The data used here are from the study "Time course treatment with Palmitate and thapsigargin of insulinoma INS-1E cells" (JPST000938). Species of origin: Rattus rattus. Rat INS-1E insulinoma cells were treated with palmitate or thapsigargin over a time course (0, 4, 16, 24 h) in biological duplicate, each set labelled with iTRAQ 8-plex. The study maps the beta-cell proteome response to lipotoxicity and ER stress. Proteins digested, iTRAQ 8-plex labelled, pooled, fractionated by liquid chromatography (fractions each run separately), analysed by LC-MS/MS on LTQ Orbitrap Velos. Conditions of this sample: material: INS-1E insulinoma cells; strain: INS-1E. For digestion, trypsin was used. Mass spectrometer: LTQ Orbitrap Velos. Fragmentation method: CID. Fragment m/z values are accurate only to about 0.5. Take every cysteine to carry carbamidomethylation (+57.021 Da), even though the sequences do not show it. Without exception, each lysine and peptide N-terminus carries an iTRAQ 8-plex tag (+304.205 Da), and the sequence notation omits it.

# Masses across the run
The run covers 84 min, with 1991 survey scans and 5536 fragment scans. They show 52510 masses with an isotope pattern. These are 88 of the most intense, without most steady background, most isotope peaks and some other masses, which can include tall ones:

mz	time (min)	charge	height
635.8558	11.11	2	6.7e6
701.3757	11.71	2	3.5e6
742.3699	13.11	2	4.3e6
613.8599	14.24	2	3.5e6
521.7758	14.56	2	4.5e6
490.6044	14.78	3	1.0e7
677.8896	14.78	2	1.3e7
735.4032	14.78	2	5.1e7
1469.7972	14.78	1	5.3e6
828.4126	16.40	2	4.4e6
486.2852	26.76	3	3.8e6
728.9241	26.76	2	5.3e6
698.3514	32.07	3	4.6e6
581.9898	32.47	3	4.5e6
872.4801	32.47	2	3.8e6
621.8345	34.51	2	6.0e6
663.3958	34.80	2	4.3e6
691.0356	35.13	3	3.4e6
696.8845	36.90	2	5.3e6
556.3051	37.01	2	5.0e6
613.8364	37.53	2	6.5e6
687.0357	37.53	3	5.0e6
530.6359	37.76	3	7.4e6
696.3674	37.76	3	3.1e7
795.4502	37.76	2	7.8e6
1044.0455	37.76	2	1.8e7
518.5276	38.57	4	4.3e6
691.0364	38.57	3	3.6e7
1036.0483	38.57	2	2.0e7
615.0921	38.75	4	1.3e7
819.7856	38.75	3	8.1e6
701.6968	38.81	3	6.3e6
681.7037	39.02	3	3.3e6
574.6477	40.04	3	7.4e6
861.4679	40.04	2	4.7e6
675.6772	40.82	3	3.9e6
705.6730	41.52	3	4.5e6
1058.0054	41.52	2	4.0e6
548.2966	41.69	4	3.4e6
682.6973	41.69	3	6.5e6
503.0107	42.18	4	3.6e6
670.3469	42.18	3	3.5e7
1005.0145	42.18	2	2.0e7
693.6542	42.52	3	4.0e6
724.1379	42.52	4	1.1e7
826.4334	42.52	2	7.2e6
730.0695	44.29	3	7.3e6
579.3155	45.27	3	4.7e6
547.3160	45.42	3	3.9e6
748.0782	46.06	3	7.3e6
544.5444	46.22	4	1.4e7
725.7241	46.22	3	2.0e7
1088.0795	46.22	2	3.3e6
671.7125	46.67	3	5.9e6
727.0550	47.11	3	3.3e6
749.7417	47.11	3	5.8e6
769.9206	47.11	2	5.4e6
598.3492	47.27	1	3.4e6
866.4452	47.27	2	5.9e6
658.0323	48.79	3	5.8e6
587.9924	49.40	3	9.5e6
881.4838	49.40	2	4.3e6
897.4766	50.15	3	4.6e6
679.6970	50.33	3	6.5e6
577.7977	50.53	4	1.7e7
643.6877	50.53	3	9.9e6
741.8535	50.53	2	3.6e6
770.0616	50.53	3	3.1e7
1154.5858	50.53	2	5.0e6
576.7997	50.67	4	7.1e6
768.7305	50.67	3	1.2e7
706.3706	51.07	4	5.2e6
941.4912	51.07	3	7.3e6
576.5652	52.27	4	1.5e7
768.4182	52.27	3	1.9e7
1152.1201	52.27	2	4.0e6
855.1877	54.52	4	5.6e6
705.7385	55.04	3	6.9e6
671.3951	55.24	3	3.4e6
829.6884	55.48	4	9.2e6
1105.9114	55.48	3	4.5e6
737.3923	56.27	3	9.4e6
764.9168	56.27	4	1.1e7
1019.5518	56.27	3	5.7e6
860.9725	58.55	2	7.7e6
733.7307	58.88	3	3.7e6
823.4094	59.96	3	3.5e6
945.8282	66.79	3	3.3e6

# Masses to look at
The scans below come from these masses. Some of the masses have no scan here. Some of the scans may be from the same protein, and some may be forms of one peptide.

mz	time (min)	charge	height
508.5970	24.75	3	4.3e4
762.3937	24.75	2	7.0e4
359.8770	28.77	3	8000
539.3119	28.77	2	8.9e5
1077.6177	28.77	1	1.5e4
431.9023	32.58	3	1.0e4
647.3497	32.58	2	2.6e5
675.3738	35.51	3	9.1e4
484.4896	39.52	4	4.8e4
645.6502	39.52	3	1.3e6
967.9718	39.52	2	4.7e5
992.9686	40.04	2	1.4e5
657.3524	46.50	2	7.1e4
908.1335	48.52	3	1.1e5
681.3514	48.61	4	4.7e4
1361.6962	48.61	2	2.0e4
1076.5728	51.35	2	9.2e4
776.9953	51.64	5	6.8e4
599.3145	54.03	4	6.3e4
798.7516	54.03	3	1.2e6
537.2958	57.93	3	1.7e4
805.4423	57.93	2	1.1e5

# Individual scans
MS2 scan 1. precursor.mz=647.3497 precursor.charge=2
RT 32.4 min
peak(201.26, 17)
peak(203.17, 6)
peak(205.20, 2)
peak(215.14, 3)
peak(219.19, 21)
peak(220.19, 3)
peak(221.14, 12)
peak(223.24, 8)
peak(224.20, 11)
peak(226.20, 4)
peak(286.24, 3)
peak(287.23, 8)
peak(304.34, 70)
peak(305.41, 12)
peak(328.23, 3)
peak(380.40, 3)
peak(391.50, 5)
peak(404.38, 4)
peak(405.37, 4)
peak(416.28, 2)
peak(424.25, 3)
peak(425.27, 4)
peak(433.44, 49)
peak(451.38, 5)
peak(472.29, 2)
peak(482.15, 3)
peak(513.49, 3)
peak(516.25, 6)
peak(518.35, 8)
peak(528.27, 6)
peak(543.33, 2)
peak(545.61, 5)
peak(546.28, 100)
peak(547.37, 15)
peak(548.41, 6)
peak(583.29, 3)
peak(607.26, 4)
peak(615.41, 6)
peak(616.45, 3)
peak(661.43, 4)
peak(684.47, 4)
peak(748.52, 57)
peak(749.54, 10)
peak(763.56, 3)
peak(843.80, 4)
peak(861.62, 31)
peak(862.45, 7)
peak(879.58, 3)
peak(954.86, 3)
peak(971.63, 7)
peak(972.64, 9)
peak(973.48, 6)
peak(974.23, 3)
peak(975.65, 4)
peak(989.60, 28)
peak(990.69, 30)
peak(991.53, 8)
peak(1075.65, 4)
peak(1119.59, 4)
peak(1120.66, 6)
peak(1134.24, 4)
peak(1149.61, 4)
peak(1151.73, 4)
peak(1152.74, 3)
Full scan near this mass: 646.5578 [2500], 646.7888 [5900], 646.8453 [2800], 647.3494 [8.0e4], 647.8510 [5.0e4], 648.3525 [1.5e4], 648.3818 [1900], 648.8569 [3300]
Marked peaks:
- 546.28: y4
- 304.34: y2
- 748.52: y6
- 433.44: b1 or y3
- 861.62: y7
- 990.69: b6
- 547.37: y4 M+1
- 749.54: y6 M+1
- 972.64: b6-H2O
- 991.53: b6 M+1
- 287.23: y2-NH3
- 862.45: y7 M+1
- 973.48: b6-H2O M+1
- 405.37: a1
- 661.43: y5
- 286.24: y2-H2O
- 416.28: y3-NH3
Assignment: QLSDIEER [confident]

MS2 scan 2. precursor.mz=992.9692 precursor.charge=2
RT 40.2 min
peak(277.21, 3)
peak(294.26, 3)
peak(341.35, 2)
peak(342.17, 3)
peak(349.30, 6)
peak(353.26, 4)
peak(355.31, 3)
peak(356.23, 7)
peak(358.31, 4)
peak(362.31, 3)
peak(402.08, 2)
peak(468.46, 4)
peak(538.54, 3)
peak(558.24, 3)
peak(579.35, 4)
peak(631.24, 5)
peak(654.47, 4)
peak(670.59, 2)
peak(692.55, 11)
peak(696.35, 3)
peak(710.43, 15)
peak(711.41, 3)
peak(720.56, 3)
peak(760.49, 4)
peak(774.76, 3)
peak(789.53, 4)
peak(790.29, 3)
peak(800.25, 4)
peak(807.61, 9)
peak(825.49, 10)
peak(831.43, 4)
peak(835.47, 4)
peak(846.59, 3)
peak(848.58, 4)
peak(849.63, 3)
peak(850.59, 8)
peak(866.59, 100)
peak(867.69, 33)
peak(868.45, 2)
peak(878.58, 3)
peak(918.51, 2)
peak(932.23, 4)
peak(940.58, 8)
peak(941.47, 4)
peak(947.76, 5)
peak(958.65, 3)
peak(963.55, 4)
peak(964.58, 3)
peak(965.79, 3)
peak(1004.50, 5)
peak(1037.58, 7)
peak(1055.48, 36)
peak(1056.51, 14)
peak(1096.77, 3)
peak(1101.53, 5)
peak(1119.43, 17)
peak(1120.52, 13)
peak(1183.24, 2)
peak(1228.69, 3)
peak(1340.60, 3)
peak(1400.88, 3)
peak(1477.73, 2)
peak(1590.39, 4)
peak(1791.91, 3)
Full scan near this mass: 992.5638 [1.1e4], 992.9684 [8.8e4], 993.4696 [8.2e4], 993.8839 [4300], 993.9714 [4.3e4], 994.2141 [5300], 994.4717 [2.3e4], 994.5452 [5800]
Marked peaks: no ion series assigned
Assignment: not identified

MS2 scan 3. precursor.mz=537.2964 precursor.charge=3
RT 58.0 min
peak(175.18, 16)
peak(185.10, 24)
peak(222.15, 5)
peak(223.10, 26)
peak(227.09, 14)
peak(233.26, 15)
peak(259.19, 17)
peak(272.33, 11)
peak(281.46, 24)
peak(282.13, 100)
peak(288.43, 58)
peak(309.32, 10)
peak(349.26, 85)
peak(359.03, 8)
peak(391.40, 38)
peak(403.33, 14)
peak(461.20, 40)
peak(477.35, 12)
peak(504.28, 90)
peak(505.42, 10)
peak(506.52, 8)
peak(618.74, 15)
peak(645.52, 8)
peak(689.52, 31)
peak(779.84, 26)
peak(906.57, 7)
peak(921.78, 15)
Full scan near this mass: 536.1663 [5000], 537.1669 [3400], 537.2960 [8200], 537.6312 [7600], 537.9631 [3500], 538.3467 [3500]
Marked peaks:
- 288.43: y2
- 461.20: y7^2
- 689.52: b4
- 175.18: y1
- 921.78: y7
- 618.74: b3
- 403.33: y3
- 477.35: a2
- 645.52: y5
Assignment: ISLAEM[Oxidation]LEDLR [confident]

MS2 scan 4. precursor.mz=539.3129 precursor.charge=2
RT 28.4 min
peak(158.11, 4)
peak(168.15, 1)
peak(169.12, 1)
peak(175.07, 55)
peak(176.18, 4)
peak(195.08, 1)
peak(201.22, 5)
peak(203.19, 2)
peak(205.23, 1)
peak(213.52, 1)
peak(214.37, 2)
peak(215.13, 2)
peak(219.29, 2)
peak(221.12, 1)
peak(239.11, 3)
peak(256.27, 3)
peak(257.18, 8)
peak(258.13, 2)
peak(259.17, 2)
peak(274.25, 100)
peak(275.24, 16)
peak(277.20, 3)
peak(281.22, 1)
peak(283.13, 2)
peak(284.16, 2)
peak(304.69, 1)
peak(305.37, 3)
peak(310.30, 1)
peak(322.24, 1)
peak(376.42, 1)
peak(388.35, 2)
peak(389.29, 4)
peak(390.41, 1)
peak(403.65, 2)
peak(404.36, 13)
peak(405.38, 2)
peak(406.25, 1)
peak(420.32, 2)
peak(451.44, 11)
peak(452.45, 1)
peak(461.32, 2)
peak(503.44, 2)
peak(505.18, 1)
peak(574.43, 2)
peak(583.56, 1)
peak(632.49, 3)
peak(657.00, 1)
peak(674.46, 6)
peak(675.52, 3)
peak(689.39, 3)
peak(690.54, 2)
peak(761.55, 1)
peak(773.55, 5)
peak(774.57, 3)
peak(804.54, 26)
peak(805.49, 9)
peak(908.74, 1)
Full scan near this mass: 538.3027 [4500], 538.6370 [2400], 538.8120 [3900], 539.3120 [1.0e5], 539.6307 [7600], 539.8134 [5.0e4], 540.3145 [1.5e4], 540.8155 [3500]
Marked peaks:
- 274.25: y2
- 175.07: y1
- 804.54: b5
- 404.36: b1
- 805.49: b5 M+1
- 257.18: y2-NH3
- 674.46: y6
- 158.11: y1-NH3
- 389.29: y3
- 689.39: b4
- 675.52: y6 M+1
- 256.27: y2-H2O
- 461.32: b2
- 690.54: b4 M+1
- 405.38: b1 M+1
- 390.41: y3 M+1
Assignment: VGIDDVR [confident]

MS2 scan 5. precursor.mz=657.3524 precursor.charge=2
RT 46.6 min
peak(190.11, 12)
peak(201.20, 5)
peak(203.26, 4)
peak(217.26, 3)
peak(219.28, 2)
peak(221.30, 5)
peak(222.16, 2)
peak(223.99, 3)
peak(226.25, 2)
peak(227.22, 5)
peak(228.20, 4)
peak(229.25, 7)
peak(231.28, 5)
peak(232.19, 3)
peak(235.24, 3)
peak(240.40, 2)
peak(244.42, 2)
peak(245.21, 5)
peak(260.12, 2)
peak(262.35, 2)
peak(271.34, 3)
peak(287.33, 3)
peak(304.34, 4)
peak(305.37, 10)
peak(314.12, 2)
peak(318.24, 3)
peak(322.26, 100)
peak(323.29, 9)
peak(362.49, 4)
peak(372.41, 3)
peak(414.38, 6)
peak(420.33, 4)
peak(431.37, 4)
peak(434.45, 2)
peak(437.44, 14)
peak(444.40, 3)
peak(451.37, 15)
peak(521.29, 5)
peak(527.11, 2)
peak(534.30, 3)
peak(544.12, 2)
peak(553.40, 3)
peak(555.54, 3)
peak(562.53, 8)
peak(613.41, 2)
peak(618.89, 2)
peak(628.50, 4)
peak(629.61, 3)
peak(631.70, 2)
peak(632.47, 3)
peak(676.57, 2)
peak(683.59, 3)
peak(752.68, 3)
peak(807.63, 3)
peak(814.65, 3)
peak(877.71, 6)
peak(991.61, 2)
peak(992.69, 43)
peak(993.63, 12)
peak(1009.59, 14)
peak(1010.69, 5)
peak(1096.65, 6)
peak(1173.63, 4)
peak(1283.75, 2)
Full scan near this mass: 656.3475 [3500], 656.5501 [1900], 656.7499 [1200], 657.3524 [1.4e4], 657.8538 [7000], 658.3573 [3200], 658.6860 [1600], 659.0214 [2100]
Marked peaks:
- 322.26: y2
- 992.69: b7
- 437.44: y3
- 993.63: b7 M+1
- 305.37: y2-NH3
- 562.53: b3
- 877.71: b6
- 304.34: y2-H2O
- 362.49: b1
- 420.33: y3-NH3
- 431.37: b2-H2O
Assignment: GSLSLDDFR [probable]

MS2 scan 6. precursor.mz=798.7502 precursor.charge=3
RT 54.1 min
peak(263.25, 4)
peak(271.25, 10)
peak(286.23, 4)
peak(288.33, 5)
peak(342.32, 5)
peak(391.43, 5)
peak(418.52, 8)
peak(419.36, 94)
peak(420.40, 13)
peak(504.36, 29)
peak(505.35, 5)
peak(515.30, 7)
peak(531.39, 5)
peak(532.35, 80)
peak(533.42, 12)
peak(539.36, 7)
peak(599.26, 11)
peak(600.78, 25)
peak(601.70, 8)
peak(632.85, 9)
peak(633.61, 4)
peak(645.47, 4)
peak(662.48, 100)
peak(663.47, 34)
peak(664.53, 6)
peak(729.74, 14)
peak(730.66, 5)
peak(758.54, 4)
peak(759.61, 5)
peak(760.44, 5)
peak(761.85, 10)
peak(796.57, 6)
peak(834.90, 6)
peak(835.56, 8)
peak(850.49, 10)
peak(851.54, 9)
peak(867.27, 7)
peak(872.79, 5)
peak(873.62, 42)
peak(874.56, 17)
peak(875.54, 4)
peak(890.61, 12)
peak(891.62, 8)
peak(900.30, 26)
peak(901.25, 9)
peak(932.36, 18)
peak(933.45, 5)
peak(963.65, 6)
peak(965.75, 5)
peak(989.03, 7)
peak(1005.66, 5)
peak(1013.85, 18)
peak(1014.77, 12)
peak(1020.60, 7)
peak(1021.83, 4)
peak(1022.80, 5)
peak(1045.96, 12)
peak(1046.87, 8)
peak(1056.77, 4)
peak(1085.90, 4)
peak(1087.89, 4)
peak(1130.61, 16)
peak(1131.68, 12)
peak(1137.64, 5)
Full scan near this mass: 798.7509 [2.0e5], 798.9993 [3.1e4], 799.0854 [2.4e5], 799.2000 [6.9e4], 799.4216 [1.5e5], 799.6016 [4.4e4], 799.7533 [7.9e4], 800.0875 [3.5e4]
Marked peaks:
- 662.48: y5
- 419.36: b1
- 532.35: b2
- 873.62: b5
- 663.47: y5 M+1
- 504.36: a2
- 874.56: b5 M+1
- 1130.61: b8
- 420.40: b1 M+1
- 533.42: b2 M+1
- 1131.68: b8 M+1
- 890.61: y7
- 761.85: y13^2
- 271.25: y2-NH3
- 632.85: y10^2
- 891.62: y7 M+1
- 391.43: a1
- 760.44: y6-NH3
- 288.33: y2
- 645.47: y5-NH3
- 758.54: b4
Assignment: NIPEDAADM[Oxidation]ARLDFNLIR [confident]

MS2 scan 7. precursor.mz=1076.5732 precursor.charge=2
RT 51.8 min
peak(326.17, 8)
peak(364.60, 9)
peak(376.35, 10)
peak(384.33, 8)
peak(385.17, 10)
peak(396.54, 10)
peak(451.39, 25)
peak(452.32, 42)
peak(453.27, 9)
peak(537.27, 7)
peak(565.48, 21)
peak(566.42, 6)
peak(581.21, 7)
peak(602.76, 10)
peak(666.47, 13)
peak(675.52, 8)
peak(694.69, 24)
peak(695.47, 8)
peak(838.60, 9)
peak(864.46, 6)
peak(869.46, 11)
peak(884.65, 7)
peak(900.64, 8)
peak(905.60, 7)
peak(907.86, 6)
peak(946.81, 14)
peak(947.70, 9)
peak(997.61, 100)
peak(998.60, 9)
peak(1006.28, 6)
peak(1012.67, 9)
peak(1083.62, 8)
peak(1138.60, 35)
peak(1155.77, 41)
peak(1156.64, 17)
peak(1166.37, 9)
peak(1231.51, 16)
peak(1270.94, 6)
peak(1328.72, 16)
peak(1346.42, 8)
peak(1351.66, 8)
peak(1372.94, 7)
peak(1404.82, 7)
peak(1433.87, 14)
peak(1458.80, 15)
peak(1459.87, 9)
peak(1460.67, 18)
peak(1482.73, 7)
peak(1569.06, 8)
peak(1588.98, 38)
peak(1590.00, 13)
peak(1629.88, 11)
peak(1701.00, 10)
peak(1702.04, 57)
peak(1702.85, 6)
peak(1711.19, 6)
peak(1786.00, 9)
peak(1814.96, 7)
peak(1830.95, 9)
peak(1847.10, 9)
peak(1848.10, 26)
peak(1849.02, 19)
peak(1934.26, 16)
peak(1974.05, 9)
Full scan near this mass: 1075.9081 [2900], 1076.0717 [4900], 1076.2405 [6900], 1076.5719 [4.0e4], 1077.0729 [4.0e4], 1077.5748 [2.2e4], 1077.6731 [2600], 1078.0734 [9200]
Marked peaks:
- 997.61: b6
- 1702.04: b12
- 452.32: b1
- 1155.77: y7
- 1588.98: b11
- 451.39: y1
- 694.69: b3
- 565.48: b2
- 1156.64: y7 M+1
- 1328.72: b9-NH3
- 1231.51: b8
- 1458.80: y10
- 1590.00: b11 M+1
- 666.47: a3
- 1701.00: y12
- 998.60: b6 M+1
- 453.27: b1 M+1
- 675.52: y3-H2O
- 537.27: a2
- 1270.94: y8
- 566.42: b2 M+1
- 864.46: b5-H2O
- 1702.85: b12 M+1
Assignment: FLESTDSFNNELK [confident]

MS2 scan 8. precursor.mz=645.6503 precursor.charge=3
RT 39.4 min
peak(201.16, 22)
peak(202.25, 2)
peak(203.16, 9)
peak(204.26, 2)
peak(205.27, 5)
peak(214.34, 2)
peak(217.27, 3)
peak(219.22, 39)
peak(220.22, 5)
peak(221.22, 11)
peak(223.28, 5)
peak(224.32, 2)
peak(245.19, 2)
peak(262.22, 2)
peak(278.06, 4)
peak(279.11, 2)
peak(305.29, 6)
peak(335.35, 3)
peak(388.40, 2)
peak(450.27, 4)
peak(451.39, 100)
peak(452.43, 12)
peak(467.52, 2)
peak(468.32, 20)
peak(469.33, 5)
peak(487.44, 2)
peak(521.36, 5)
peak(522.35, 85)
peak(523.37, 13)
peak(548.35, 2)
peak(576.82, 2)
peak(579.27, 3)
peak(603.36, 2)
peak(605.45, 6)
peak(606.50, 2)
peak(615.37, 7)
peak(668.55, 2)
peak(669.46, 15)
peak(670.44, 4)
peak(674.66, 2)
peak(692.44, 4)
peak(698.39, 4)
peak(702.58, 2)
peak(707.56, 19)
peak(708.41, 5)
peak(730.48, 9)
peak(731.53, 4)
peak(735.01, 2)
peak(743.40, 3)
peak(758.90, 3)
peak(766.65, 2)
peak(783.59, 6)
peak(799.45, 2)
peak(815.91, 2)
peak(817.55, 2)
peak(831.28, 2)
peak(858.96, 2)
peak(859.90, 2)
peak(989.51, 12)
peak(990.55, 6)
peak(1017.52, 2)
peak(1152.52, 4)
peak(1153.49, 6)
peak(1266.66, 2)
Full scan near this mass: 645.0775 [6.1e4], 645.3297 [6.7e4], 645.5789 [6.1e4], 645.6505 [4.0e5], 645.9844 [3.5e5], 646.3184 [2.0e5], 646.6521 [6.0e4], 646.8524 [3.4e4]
Marked peaks:
- 451.39: y1
- 522.35: y2
- 468.32: b1
- 707.56: b9^2
- 669.46: y3
- 523.37: y2 M+1
- 989.51: b6
- 452.43: y1 M+1
- 730.48: b3
- 615.37: b2
- 990.55: b6 M+1
- 783.59: y4
- 469.33: b1 M+1
- 1152.52: b7
- 670.44: y3 M+1
- 731.53: b3 M+1
- 698.39: b9-H2O^2
- 335.35: y3^2
- 799.45: b4-H2O
- 1266.66: b8
Assignment: YFDSGDYNM[Oxidation]AK [confident]

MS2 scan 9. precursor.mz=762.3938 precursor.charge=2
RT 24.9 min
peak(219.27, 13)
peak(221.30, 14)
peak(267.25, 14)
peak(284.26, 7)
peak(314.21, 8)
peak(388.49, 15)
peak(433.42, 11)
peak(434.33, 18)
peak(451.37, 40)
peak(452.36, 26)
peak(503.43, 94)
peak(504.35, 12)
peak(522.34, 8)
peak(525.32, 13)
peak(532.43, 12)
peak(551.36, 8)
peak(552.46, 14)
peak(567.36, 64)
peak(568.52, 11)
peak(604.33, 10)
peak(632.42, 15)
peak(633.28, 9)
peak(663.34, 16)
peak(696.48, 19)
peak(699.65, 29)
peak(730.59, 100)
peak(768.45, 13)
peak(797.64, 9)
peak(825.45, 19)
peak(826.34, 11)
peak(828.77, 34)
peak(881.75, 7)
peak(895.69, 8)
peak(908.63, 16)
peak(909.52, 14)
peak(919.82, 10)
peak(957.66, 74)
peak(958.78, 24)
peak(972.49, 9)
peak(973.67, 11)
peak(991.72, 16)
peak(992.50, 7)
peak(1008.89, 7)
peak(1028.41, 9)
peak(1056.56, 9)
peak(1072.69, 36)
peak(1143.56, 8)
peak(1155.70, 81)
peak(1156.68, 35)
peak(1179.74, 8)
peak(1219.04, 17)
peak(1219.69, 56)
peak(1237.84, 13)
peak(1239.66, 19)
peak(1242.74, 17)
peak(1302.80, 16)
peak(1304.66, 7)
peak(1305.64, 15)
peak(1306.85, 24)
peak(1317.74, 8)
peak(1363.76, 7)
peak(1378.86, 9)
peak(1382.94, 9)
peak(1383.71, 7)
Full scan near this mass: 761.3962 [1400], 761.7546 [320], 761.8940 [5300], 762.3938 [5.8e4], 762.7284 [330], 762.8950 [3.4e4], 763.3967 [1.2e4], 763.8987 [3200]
Marked peaks:
- 957.66: y5
- 567.36: b2
- 451.37: y1
- 1072.69: y6
- 828.77: y4
- 699.65: y3
- 452.36: b1
- 958.78: y5 M+1
- 825.45: b4
- 696.48: b3
- 434.33: y1-NH3
- 552.46: y2
- 568.52: b2 M+1
- 433.42: y1-H2O
- 826.34: b4 M+1
- 972.49: b5
Assignment: M[Oxidation]DEEFTK [confident]

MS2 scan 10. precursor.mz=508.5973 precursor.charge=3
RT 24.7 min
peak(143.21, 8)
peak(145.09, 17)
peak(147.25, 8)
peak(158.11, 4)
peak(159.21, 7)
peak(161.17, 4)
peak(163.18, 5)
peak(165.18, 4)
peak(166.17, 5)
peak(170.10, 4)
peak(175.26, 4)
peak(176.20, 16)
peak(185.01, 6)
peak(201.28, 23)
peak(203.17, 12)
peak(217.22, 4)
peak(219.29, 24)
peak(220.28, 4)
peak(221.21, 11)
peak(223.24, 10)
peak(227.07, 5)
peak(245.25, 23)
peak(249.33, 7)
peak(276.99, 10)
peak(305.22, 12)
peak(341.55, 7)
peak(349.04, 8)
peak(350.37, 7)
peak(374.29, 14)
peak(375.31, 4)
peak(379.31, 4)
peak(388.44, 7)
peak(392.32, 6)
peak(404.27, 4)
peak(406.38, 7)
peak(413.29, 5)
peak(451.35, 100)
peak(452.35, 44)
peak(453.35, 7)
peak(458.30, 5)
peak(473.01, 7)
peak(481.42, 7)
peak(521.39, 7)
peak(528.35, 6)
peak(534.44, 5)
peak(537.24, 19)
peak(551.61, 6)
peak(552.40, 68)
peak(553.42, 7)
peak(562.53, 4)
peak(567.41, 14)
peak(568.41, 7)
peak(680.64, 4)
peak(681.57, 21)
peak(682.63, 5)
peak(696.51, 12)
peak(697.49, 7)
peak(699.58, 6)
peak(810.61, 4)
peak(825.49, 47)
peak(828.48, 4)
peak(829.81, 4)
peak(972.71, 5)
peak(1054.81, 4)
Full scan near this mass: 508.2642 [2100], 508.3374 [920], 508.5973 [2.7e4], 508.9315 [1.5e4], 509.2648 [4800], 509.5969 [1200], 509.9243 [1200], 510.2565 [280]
Same neutral mass as scan 9, at another charge and at about the same time. Recurring here: scan 9's b2, b3, b4, b5, y1, y2, y3 and y4.
Marked peaks:
- 451.35: y1
- 552.40: y2
- 825.49: b4
- 681.57: y3-H2O
- 537.24: b6^2 or y6^2
- 567.41: b2
- 696.51: b3
- 276.99: y2^2
- 553.42: y2 M+1
- 568.41: b2 M+1
- 699.58: y3
- 534.44: y2-H2O
- 682.63: y3-H2O M+1
- 972.71: b5
- 413.29: b4^2
- 828.48: y4
Assignment: M[Oxidation]DEEFTK [confident]

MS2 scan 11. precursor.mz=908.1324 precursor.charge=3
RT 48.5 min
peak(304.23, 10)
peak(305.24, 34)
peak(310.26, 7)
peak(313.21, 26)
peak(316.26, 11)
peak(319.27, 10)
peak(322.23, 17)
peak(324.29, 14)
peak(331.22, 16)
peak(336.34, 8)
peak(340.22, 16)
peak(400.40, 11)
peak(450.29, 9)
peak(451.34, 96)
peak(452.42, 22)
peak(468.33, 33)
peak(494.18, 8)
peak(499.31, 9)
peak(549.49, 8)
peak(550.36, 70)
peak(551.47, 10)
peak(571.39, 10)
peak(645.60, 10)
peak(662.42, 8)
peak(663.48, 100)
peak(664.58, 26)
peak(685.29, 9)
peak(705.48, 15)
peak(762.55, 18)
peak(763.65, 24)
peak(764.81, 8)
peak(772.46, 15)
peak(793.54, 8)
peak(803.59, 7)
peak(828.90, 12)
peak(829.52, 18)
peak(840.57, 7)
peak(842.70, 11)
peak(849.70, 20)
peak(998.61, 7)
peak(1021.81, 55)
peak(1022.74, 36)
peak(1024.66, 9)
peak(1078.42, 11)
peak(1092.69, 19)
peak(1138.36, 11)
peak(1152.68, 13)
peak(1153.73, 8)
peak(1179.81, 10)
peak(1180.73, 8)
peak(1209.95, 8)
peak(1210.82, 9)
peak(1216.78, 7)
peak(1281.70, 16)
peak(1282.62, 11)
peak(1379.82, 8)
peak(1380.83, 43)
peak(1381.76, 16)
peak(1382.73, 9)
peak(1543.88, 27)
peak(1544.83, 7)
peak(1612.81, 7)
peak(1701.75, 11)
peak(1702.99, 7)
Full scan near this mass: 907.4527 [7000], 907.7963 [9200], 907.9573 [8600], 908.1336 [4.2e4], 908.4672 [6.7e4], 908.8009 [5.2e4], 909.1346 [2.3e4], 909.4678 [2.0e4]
Marked peaks:
- 663.48: y3
- 451.34: y1
- 550.36: y2
- 1021.81: y7
- 1380.83: b10
- 1022.74: y7 M+1
- 468.33: b1
- 1543.88: b11
- 664.58: y3 M+1
- 763.65: b11-H2O^2
- 452.42: y1 M+1
- 849.70: y5
- 1092.69: y8
- 829.52: b5
- 762.55: y4
- 1381.76: b10 M+1
- 1281.70: b9
- 772.46: b4 or b11^2
- 1152.68: b8
- 842.70: b13-H2O^2
- 1701.75: b13
- 1282.62: b9 M+1
- 1179.81: y9
- 645.60: y3-H2O
- 551.47: y2 M+1
- 685.29: b3
- 1153.73: b8 M+1
- 1180.73: y9 M+1
- 1612.81: b12-H2O
- 1544.83: b11 M+1
Assignment: YCGSGPPEEVYSAGDSVLVK [confident]

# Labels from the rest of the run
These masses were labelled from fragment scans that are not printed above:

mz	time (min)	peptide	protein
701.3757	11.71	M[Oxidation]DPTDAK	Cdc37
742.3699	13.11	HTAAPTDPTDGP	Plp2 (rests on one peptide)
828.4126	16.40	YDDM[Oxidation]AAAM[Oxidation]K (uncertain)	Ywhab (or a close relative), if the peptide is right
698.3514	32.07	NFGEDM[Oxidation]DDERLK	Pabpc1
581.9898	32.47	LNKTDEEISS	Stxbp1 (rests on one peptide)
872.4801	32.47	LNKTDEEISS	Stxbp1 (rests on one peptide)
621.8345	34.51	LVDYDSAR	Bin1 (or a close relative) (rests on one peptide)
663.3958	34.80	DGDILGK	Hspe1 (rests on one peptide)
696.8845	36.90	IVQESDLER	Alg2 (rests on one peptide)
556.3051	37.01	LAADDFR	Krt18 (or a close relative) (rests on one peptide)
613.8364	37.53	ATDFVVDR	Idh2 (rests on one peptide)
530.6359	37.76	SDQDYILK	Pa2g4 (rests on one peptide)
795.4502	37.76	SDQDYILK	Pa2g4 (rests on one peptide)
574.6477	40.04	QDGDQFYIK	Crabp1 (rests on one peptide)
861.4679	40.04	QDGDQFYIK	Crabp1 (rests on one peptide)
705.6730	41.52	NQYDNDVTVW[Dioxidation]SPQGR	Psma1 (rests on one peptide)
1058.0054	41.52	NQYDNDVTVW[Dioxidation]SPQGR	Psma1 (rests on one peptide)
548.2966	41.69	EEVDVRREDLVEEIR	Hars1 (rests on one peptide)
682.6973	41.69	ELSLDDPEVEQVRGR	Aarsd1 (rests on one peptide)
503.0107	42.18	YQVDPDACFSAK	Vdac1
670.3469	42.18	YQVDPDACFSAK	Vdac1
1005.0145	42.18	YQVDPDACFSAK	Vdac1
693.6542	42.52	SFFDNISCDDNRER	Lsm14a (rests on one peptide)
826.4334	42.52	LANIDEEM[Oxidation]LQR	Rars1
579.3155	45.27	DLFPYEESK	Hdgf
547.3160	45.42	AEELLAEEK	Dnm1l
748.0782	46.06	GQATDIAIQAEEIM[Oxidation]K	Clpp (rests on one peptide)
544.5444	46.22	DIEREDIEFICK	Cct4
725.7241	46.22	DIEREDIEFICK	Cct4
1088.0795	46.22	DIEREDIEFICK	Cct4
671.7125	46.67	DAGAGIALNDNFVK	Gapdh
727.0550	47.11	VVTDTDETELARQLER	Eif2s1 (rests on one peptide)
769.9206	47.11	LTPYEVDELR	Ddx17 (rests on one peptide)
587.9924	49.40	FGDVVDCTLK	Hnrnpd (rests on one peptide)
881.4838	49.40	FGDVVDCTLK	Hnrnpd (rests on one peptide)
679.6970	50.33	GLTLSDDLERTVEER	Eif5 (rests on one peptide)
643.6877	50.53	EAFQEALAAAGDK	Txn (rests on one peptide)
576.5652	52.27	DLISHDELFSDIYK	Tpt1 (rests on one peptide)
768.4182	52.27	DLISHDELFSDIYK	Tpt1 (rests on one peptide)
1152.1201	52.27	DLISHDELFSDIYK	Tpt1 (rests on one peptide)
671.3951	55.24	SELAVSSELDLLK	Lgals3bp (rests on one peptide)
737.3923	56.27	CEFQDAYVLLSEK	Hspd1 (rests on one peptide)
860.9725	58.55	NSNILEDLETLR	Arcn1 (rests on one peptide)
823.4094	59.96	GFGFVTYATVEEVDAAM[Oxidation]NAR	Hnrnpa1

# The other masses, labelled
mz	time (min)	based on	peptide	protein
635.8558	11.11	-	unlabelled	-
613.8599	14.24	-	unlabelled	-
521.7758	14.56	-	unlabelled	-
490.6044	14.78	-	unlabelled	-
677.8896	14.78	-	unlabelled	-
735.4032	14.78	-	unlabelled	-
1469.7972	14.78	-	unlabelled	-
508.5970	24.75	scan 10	M[Oxidation]DEEFTK	Eif3c
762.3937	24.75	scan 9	M[Oxidation]DEEFTK	Eif3c
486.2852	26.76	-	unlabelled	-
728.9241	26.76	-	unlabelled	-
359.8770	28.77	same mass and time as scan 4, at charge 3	VGIDDVR	Cmtr1
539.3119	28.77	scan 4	VGIDDVR	Cmtr1
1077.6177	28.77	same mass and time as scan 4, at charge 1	VGIDDVR	Cmtr1
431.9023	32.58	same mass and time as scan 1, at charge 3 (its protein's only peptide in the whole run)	QLSDIEER	Nefm (rests on one peptide)
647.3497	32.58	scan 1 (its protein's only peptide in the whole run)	QLSDIEER	Nefm (rests on one peptide)
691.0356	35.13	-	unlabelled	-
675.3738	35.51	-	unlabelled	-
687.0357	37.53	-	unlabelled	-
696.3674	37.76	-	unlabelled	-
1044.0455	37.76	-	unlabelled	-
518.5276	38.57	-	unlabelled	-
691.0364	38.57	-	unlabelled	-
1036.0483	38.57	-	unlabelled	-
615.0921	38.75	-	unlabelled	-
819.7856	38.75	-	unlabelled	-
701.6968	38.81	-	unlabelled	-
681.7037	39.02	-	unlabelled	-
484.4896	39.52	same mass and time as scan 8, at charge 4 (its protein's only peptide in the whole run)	YFDSGDYNM[Oxidation]AK	Ensa (or a close relative) (rests on one peptide)
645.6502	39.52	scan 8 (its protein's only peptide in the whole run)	YFDSGDYNM[Oxidation]AK	Ensa (or a close relative) (rests on one peptide)
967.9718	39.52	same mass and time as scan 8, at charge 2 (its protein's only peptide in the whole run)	YFDSGDYNM[Oxidation]AK	Ensa (or a close relative) (rests on one peptide)
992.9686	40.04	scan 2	unlabelled	-
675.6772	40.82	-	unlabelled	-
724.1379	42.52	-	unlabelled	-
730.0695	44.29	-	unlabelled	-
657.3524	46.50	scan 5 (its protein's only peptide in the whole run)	GSLSLDDFR	Snx14 (rests on one peptide)
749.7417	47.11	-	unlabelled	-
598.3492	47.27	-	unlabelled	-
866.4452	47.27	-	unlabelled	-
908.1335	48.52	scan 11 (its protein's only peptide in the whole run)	YCGSGPPEEVYSAGDSVLVK	Bmp1 (rests on one peptide)
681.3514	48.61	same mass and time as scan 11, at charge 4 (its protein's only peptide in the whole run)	YCGSGPPEEVYSAGDSVLVK	Bmp1 (rests on one peptide)
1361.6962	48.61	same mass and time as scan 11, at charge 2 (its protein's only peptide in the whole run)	YCGSGPPEEVYSAGDSVLVK	Bmp1 (rests on one peptide)
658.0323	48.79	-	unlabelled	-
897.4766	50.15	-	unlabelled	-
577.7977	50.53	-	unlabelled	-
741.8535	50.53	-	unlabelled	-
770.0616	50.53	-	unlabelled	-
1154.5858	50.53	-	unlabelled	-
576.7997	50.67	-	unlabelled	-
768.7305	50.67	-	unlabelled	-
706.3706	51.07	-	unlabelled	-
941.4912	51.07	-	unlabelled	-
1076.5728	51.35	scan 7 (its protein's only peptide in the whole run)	FLESTDSFNNELK	Smarce1 (rests on one peptide)
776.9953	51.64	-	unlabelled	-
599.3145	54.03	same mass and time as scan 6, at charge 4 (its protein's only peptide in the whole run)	NIPEDAADM[Oxidation]ARLDFNLIR	Atic (rests on one peptide)
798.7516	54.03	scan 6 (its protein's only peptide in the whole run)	NIPEDAADM[Oxidation]ARLDFNLIR	Atic (rests on one peptide)
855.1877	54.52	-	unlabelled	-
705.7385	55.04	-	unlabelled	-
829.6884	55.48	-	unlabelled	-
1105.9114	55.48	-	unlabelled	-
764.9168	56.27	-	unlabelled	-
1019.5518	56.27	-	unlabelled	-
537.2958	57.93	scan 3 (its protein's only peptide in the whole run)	ISLAEM[Oxidation]LEDLR	Nmd3 (rests on one peptide)
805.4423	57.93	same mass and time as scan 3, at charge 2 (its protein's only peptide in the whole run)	ISLAEM[Oxidation]LEDLR	Nmd3 (rests on one peptide)
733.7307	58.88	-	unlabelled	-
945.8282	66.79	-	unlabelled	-